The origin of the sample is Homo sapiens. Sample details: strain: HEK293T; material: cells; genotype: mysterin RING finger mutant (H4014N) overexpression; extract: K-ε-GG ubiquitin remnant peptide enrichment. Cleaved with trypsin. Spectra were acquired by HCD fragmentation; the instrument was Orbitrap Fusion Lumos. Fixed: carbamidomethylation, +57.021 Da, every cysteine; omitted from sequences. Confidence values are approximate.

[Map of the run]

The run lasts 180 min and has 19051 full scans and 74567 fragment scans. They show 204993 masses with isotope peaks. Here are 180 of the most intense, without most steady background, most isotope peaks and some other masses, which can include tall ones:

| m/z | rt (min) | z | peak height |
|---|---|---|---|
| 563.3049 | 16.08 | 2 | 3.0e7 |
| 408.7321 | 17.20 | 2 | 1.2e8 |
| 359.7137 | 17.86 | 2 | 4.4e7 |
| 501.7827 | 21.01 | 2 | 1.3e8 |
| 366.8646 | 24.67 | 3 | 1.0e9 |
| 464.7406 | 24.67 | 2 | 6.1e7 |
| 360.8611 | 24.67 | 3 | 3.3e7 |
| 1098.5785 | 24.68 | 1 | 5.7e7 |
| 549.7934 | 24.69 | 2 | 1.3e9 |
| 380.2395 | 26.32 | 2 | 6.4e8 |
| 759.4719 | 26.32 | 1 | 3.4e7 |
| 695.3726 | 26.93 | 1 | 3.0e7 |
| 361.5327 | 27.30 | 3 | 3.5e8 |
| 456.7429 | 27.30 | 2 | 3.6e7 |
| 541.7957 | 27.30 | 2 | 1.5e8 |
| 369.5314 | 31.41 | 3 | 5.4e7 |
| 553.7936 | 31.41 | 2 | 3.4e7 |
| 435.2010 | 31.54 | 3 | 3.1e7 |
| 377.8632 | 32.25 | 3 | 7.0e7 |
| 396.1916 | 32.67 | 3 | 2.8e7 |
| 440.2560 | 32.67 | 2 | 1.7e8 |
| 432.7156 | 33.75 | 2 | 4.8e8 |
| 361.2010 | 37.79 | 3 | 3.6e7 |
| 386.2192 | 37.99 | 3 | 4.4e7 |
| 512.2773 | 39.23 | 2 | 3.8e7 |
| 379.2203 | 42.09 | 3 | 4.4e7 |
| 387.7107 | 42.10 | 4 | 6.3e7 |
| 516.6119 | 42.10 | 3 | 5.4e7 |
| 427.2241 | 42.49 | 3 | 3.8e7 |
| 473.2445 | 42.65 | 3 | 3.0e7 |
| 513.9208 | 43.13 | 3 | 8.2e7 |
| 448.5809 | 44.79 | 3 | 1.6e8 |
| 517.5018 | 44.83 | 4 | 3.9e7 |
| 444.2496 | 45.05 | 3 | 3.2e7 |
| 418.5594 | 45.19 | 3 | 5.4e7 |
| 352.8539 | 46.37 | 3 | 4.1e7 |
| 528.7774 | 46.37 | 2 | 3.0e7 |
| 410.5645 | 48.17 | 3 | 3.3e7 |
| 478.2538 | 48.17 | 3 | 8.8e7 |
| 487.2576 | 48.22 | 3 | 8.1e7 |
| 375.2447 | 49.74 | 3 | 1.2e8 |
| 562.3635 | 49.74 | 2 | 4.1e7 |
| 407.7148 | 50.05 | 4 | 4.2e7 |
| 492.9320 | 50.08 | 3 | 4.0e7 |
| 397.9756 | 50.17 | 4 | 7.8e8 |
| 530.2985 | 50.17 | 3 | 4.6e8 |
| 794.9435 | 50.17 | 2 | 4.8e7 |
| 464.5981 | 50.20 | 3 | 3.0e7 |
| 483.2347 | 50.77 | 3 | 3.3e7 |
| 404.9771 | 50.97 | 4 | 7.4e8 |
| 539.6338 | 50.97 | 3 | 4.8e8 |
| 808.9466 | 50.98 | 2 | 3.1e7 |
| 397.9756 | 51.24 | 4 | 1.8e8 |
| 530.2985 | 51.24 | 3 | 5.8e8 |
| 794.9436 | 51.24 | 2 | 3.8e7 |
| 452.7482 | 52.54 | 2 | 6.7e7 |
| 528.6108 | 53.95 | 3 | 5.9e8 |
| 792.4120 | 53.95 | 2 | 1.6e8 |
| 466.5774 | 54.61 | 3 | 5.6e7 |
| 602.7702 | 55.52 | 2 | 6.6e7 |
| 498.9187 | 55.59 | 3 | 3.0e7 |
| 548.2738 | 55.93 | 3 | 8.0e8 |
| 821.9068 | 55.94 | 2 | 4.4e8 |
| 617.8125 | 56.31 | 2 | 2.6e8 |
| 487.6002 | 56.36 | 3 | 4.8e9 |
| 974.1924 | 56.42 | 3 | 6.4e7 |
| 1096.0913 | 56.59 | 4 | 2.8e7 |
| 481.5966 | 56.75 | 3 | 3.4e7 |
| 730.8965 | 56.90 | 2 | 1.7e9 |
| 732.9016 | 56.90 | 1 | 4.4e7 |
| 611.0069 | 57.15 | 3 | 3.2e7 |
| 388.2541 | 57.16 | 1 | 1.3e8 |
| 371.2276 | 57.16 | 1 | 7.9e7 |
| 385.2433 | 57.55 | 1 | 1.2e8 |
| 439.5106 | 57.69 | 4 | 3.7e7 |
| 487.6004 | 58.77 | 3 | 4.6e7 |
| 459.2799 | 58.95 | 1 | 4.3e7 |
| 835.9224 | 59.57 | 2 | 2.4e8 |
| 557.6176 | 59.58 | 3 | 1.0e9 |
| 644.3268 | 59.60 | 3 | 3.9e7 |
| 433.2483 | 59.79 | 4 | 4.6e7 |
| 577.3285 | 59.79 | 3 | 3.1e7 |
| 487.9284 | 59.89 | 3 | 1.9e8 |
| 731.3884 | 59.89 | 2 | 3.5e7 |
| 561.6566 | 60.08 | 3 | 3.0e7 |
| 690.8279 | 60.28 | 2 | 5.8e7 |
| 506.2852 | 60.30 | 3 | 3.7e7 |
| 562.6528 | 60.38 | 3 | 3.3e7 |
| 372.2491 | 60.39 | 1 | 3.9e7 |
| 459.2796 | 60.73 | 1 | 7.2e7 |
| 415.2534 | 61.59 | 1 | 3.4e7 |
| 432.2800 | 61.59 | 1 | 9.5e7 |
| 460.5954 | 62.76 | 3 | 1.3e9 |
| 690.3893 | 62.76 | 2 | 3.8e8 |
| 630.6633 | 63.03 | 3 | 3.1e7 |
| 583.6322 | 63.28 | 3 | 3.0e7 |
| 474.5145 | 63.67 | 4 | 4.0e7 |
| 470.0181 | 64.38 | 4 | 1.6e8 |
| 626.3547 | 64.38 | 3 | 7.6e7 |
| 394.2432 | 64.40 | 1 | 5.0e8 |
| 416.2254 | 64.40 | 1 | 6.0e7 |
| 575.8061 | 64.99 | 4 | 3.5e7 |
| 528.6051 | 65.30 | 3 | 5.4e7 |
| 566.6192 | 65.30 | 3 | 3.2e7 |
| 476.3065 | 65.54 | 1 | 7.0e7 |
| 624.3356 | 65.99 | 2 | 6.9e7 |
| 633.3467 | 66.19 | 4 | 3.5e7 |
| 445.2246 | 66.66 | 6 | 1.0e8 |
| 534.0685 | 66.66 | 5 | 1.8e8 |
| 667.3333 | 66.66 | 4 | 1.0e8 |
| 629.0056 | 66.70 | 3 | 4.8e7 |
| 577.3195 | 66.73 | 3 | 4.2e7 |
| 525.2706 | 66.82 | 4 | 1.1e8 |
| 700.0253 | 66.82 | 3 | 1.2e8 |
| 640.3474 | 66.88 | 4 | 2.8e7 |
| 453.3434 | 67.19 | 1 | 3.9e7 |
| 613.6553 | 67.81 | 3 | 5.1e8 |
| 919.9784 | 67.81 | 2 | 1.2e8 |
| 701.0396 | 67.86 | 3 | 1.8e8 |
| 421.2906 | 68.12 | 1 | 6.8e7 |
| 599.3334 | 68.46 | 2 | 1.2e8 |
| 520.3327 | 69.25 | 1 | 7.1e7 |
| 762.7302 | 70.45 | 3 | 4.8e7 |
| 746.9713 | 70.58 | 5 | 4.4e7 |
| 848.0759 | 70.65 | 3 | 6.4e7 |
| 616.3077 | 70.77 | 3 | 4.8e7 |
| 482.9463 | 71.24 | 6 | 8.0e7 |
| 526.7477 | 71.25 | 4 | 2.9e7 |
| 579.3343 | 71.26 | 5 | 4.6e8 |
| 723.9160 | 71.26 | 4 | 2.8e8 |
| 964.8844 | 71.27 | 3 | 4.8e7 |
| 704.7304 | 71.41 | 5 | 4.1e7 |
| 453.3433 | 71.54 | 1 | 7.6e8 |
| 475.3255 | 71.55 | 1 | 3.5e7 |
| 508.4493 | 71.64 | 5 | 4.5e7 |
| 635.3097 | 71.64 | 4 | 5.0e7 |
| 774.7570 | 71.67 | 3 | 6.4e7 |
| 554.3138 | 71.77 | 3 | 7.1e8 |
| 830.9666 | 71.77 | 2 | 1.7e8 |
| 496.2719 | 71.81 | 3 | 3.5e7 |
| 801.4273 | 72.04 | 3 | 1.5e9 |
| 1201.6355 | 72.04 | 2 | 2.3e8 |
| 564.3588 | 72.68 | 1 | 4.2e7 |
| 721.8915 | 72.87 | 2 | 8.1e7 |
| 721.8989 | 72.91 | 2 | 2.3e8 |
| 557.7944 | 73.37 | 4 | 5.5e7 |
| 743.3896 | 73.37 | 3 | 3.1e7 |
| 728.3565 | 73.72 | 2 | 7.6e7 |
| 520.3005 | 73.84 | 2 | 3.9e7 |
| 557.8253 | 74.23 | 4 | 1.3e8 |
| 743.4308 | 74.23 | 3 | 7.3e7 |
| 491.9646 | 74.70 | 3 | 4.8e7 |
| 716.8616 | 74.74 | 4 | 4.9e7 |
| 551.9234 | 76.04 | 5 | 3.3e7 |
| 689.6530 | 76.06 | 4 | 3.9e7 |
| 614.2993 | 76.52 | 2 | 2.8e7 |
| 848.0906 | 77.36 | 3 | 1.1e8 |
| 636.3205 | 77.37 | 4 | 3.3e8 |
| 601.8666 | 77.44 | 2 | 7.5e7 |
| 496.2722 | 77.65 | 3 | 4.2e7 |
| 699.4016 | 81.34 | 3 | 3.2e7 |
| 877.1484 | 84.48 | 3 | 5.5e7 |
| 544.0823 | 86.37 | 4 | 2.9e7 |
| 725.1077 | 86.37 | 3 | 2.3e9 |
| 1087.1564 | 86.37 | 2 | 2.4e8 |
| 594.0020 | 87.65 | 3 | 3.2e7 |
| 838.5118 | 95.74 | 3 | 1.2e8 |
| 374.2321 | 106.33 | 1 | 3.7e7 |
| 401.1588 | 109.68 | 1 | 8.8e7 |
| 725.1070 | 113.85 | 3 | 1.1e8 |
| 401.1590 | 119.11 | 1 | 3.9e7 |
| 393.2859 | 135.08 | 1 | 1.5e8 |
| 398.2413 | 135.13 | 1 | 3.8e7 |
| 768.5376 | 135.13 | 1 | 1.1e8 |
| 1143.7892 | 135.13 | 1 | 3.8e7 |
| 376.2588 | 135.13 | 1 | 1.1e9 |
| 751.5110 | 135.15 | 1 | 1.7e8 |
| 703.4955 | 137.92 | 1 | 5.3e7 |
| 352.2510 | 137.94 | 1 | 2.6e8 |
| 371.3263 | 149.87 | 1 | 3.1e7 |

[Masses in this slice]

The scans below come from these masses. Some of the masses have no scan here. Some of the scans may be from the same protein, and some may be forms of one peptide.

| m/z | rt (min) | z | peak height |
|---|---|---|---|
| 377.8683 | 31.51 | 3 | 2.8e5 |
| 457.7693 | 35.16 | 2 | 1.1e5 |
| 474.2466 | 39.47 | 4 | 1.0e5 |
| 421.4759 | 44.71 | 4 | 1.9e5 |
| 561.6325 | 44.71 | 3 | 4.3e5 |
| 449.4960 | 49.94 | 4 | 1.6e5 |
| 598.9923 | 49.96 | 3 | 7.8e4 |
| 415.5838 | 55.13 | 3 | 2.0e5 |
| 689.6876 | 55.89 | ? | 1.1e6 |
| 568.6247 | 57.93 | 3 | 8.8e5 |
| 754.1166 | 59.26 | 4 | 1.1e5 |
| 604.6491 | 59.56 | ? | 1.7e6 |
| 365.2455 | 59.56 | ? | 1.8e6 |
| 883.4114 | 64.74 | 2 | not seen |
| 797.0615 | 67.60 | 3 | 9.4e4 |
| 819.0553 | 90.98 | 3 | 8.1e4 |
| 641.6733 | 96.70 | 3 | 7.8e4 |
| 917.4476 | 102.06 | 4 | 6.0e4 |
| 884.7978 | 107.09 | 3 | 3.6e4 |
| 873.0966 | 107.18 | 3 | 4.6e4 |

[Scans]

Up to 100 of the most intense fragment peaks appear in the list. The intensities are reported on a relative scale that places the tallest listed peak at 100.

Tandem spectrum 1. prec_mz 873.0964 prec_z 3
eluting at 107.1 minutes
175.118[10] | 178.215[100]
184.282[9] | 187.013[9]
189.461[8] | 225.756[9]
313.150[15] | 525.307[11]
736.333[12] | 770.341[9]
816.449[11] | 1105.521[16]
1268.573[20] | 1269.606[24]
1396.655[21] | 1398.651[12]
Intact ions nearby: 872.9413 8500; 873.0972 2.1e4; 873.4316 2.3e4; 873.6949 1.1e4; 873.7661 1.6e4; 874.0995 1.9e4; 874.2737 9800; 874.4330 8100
Call: SAATVLAYAMK(+114.04)QYECSLEQALR
ID confidence: 60%
Source protein: Protein phosphatase Slingshot homolog 3 (SSH3, Q8TE77), if the peptide is right
Ion assignments:
mz,ion
175.12,y1+
313.15,b4-H2O+
525.31,b6-H2O+
816.45,y7+
1105.52,y9+
1268.57,y10+
1396.66,y11+

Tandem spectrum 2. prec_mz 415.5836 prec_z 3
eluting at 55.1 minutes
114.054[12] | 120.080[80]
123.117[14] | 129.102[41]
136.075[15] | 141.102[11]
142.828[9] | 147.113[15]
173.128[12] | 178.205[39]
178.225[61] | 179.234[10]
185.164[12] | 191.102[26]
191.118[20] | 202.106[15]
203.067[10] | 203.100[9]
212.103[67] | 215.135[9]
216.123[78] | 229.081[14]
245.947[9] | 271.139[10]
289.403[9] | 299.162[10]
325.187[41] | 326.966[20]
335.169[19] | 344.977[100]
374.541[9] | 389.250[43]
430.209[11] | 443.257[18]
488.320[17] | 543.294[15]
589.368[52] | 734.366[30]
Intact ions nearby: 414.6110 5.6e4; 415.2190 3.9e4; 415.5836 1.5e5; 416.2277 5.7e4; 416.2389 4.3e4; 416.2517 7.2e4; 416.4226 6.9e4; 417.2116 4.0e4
Call: FAPNLITVK(+114.04)K
ID confidence: 98%
Source protein: RNA polymerase II subunit A C-terminal domain phosphatase (CTDP1, Q9Y5B0)
Ion assignments:
mz,ion
120.08,Imm-F
129.10,y1-H2O+
147.11,y1+
191.12,a2+
325.19,internal PNL
389.25,y2+
430.21,b4+
488.32,y3+
543.29,b5+
589.37,y4+

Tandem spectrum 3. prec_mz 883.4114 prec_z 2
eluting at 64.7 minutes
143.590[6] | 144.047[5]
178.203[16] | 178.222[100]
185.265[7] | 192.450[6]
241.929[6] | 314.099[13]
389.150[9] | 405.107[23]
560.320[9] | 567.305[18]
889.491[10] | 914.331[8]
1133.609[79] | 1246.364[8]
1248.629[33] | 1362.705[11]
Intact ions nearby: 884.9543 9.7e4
Call: DECIDPFSK(+114.04)TGNLR
ID confidence: 90%
Source protein: RNA polymerase II subunit A C-terminal domain phosphatase (CTDP1, Q9Y5B0)
Ion assignments:
mz,ion
389.15,internal CID
405.11,b3+
560.32,y5+
567.31,y9++
889.49,y7+
1133.61,y9+
1248.63,y10+

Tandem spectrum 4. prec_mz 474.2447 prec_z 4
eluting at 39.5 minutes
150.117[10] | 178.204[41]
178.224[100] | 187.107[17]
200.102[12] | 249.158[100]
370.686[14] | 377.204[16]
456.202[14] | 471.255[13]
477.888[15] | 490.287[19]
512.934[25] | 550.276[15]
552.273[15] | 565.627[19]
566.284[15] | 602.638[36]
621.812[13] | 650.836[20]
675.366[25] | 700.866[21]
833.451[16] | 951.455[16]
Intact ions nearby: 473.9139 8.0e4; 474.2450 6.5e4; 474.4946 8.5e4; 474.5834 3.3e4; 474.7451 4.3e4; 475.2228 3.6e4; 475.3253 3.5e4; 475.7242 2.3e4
Call: AQGTHVLVHCK(+114.04)MGVSR
ID confidence: 90%
Source protein: Protein phosphatase Slingshot homolog 3 (SSH3, Q8TE77)
Ion assignments:
mz,ion
200.10,b2+
512.93,y12+++
552.27,b10++
565.63,y14+++
650.84,y10++
951.46,y7+

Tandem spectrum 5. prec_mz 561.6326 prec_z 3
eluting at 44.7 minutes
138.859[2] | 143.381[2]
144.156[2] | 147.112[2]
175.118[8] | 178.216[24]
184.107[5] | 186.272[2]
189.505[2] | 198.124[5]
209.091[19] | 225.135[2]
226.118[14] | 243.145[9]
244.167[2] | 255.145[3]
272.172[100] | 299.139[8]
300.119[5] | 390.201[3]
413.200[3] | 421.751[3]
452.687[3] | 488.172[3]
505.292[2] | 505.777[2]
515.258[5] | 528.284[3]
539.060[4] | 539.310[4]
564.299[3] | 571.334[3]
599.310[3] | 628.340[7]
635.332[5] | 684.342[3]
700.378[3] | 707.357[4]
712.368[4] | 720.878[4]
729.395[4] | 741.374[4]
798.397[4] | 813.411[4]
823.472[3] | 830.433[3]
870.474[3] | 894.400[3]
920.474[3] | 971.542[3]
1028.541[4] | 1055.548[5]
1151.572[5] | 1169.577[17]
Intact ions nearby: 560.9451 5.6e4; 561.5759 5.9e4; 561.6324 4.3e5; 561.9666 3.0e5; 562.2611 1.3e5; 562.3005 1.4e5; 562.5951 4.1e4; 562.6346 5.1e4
Call: NKPSDLGTK(+114.04)LQDPR
ID confidence: 99%
Source protein: Stress-induced-phosphoprotein 1 (STIP1, P31948)
Ion assignments:
mz,ion
175.12,y1+
225.14,b2-H2O+
226.12,b2-NH3+
243.15,b2+
255.15,y2-NH3+
272.17,y2+
300.12,internal PSD
413.20,internal PSDL
505.78,y8-H2O++
515.26,y4+
528.28,b9++
599.31,internal K(+114.04)LQD
628.34,y5+
712.37,b7+
720.88,y12++
813.41,b8+
870.47,y6+
971.54,y7+
1028.54,y8+
1055.55,b9+

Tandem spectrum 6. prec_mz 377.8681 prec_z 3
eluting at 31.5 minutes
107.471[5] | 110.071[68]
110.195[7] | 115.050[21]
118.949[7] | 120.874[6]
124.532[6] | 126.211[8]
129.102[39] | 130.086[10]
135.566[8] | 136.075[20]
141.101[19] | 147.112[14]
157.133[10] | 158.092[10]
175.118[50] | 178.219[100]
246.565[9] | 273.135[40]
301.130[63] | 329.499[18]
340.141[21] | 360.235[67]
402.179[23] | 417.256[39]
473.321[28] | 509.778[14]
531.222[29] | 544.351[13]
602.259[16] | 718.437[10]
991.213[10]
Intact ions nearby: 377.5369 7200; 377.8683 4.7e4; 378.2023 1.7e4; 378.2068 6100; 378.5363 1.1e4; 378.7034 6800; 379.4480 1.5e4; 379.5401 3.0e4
Call: HYTEAIK(+114.04)R
ID confidence: 99%
Source protein: Stress-induced-phosphoprotein 1 (STIP1, P31948)
Ion assignments:
mz,ion
110.07,Imm-H
136.08,Imm-Y
158.09,y1-NH3+
175.12,y1+
273.14,a2+
301.13,b2+
402.18,b3+
417.26,y2+
531.22,b4+
602.26,b5+

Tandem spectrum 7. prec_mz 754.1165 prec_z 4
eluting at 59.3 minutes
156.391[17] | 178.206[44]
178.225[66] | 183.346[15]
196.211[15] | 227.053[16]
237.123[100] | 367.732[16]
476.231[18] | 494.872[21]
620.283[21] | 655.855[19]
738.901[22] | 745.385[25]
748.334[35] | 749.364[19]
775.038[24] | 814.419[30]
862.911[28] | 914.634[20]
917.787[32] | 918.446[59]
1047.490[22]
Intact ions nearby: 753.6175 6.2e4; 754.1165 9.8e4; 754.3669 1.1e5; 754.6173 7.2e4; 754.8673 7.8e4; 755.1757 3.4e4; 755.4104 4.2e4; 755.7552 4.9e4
Call: TYEEGLKHEANNPQLK(+114.04)EGLQNMEAR
ID confidence: 80%
Lower-ranked matches: TYEEGLK(+114.04)HEANNPQLKEGLQNMEAR - 5%
The site of the modification is ambiguous.
Source protein: Stress-induced-phosphoprotein 1 (STIP1, P31948)
Ion assignments for the first candidate:
mz,ion
237.12,a2+
620.28,y5+
748.33,y6+
814.42,y13++
862.91,b15++
918.45,y8+
1047.49,y9+

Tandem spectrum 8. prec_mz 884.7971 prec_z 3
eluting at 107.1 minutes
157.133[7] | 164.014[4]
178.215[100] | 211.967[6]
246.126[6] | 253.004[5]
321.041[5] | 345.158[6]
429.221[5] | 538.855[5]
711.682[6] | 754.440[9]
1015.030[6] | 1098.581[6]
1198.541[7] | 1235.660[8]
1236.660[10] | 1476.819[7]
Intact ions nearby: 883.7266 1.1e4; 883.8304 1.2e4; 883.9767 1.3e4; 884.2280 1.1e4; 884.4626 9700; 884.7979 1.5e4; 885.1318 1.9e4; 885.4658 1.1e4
Call: ALCIDQLDVFLQK(+114.04)ETQIFVEK at M+1
ID confidence: 45%
Lower-ranked matches: ALCIDQLDVFLQKETQIFVEK(+114.04) at M+1 - 15%
The site of the modification is ambiguous.
Source protein: RNA-binding protein 26 (RBM26, Q5T8P6), if the peptide is right
Ion assignments for the first candidate:
mz,ion
157.13,a2+
345.16,b3+
1235.66,y9+
1236.66,y9+ M+1
1476.82,y11+

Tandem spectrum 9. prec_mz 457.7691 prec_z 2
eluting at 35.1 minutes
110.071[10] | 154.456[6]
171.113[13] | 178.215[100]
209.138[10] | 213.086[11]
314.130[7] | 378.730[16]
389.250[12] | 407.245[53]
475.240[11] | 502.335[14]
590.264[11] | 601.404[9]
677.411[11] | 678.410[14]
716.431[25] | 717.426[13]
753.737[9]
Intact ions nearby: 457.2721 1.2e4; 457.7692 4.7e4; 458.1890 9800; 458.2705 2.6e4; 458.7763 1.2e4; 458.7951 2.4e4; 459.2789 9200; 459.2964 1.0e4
Call: TPDVLK(+114.04)K
ID confidence: 65%
Lower-ranked matches: TPDVLKK(+114.04) - 35%
The site of the modification is ambiguous.
Source protein: Stress-induced-phosphoprotein 1 (STIP1, P31948)
Ion assignments for the first candidate:
mz,ion
171.11,a2+
389.25,y2+
407.25,y6++
502.34,y3+
601.40,y4+
716.43,y5+

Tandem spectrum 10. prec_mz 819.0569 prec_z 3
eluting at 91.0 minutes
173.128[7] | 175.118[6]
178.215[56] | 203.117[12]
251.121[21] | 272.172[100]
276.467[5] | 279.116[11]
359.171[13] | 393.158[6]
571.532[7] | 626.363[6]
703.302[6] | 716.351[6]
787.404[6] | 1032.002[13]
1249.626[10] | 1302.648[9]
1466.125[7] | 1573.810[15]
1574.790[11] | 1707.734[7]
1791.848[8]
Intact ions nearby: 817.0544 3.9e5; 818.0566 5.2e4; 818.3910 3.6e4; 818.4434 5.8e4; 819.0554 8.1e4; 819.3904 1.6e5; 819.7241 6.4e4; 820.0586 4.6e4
Call: FMNPFNMPNLYQK(+114.04)LESDPR
ID confidence: 90%
Source protein: Stress-induced-phosphoprotein 1 (STIP1, P31948)
Ion assignments:
mz,ion
175.12,y1+
251.12,a2+
272.17,y2+
279.12,b2+
359.17,internal NPF
393.16,b3+
716.35,y6+
787.40,y12++
1032.00,y16++
1249.63,y9+
1573.81,y12+

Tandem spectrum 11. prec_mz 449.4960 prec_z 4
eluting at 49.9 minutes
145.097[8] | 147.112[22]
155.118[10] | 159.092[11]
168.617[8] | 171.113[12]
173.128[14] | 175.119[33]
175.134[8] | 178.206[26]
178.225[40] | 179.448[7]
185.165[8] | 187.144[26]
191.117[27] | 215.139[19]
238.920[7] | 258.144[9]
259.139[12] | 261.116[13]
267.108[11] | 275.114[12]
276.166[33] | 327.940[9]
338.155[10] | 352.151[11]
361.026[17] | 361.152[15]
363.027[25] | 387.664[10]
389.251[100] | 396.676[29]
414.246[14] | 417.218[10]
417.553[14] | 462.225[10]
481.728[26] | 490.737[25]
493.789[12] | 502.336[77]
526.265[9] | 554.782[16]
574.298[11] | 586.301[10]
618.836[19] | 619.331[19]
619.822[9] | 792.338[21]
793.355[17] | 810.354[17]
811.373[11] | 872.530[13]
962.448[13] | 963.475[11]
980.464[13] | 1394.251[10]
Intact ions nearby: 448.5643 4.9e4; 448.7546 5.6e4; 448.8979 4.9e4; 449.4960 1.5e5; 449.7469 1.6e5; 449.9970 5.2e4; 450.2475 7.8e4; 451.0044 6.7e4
Call: EHYHATALGAK(+114.04)ILTR
ID confidence: 99%
Source protein: RNA polymerase II subunit A C-terminal domain phosphatase (CTDP1, Q9Y5B0)
Ion assignments:
mz,ion
171.11,internal LG
175.12,y1+
187.14,internal LT-CO
215.14,internal LT
259.14,y2-NH3+
267.11,b2+
275.11,b4-H2O++
276.17,y2+
361.15,b6-H2O++
389.25,y3+
396.68,b7-H2O++
462.23,b8++
481.73,b9-H2O++
490.74,b9++
502.34,y4+
792.34,b7-H2O+
810.35,b7+
872.53,y7+
962.45,b9-H2O+
980.46,b9+

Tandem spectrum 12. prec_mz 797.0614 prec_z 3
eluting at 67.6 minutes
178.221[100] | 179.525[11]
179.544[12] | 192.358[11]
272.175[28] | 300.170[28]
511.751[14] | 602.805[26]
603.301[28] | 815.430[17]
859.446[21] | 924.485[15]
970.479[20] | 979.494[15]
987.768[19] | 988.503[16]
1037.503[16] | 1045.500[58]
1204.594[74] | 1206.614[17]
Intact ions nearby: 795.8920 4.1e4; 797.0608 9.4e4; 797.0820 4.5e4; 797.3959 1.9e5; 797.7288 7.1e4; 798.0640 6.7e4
Call: LWDEESAQLLPHWK(+114.04)ETHR
ID confidence: 60%
Source protein: Protein phosphatase Slingshot homolog 3 (SSH3, Q8TE77), if the peptide is right
Ion assignments:
mz,ion
272.18,a2+
300.17,b2+
602.81,y8++
815.43,y12++
970.48,y6+
1045.50,y16++
1204.59,y8+

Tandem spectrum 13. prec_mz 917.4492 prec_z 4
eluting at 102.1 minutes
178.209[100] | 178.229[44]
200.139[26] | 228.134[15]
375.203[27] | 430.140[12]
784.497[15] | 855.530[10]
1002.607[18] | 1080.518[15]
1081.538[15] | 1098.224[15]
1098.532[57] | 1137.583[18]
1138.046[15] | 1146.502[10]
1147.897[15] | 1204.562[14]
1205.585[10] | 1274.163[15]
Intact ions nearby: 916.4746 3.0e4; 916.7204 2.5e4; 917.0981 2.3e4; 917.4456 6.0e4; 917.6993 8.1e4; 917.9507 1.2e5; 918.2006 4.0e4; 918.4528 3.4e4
Call: NLFPCGDSMVCIIDDREDVWK(+114.04)FAPNLITVK
ID confidence: 60%
Source protein: RNA polymerase II subunit A C-terminal domain phosphatase (CTDP1, Q9Y5B0), if the peptide is right
Ion assignments:
mz,ion
200.14,a2+
228.13,b2+
375.20,b3+
430.14,internal PCGD
784.50,y7+
855.53,y8+
1002.61,y9+

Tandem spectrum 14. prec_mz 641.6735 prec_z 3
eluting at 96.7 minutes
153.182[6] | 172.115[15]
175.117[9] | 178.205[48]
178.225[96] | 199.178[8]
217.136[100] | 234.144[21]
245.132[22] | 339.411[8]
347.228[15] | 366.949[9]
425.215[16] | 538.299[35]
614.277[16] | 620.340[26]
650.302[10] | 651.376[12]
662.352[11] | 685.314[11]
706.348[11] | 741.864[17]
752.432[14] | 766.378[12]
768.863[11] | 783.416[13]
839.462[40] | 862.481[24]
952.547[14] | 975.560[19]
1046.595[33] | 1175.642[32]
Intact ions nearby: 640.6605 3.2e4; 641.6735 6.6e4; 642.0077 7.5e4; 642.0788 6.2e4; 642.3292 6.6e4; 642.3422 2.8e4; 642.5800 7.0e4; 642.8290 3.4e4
Call: MIIENFEALK(+114.04)SWLSK
ID confidence: 99%
Source protein: RNA-binding protein 26 (RBM26, Q5T8P6)
Ion assignments:
mz,ion
217.14,a2+
234.14,y2+
245.13,b2+
347.23,y3+
620.34,y5+
862.48,y6+
975.56,y7+
1046.60,y8+
1175.64,y9+

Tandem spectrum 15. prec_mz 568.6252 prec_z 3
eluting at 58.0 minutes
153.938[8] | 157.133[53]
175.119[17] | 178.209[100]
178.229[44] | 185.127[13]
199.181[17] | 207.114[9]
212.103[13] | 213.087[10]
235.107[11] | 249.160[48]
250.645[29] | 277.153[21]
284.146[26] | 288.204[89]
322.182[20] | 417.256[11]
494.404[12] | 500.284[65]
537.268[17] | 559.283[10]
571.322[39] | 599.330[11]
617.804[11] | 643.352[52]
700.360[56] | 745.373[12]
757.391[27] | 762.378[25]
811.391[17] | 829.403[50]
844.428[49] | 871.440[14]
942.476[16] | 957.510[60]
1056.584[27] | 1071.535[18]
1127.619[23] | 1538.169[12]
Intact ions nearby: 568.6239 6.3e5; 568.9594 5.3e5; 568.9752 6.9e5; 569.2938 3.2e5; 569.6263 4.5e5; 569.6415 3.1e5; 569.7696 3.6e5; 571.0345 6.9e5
Call: YLNK(+114.04)EIEEAPDIR
ID confidence: 99%
Source protein: RNA polymerase II subunit A C-terminal domain phosphatase (CTDP1, Q9Y5B0)
Ion assignments:
mz,ion
175.12,y1+
213.09,internal PD
249.16,a2+
250.65,y4++
277.15,b2+
288.20,y2+
500.28,y4+
571.32,y5+
700.36,y6+
762.38,b5+
811.39,y7-H2O+
829.40,y7+
942.48,y8+
1071.54,y9+

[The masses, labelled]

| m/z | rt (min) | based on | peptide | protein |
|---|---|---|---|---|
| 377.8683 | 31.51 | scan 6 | HYTEAIK(+114.04)R | STIP1 |
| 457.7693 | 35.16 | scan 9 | TPDVLK(+114.04)K (site uncertain) | STIP1 |
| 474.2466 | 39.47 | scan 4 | AQGTHVLVHCK(+114.04)MGVSR | SSH3 |
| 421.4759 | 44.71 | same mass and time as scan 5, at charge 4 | NKPSDLGTK(+114.04)LQDPR | STIP1 |
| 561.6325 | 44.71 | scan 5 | NKPSDLGTK(+114.04)LQDPR | STIP1 |
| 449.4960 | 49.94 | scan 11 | EHYHATALGAK(+114.04)ILTR | CTDP1 |
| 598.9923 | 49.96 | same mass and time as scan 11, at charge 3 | EHYHATALGAK(+114.04)ILTR | CTDP1 |
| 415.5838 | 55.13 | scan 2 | FAPNLITVK(+114.04)K | CTDP1 |
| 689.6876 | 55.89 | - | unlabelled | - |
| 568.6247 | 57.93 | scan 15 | YLNK(+114.04)EIEEAPDIR | CTDP1 |
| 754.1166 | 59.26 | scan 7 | TYEEGLKHEANNPQLK(+114.04)EGLQNMEAR (site uncertain) | STIP1 |
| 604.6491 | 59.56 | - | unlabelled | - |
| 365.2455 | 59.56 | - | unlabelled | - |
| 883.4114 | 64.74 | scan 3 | DECIDPFSK(+114.04)TGNLR | CTDP1 |
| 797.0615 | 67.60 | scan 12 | LWDEESAQLLPHWK(+114.04)ETHR (uncertain) | SSH3, if the peptide is right |
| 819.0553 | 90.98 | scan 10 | FMNPFNMPNLYQK(+114.04)LESDPR | STIP1 |
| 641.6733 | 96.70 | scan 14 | MIIENFEALK(+114.04)SWLSK | RBM26 |
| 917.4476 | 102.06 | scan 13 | NLFPCGDSMVCIIDDREDVWK(+114.04)FAPNLITVK (uncertain) | CTDP1, if the peptide is right |
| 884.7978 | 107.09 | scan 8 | ALCIDQLDVFLQK(+114.04)ETQIFVEK at M+1 (only a guess) | RBM26, if the peptide is right |
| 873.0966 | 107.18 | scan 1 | SAATVLAYAMK(+114.04)QYECSLEQALR (uncertain) | SSH3, if the peptide is right |

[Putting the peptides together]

- Scans 2, 3, 11 and 15: 4 peptides of RNA polymerase II subunit A C-terminal domain phosphatase (CTDP1, Q9Y5B0). These scans cover residues 275-288, 310-319, 611-623 and 656-670 of its 961 residues. Scan 13 may belong here too.
- Scans 5, 6, 7, 9 and 10: 5 peptides of Stress-induced-phosphoprotein 1 (STIP1, P31948). These scans cover residues 94-118, 124-142, 161-174, 332-338 and 382-389 of its 543 residues.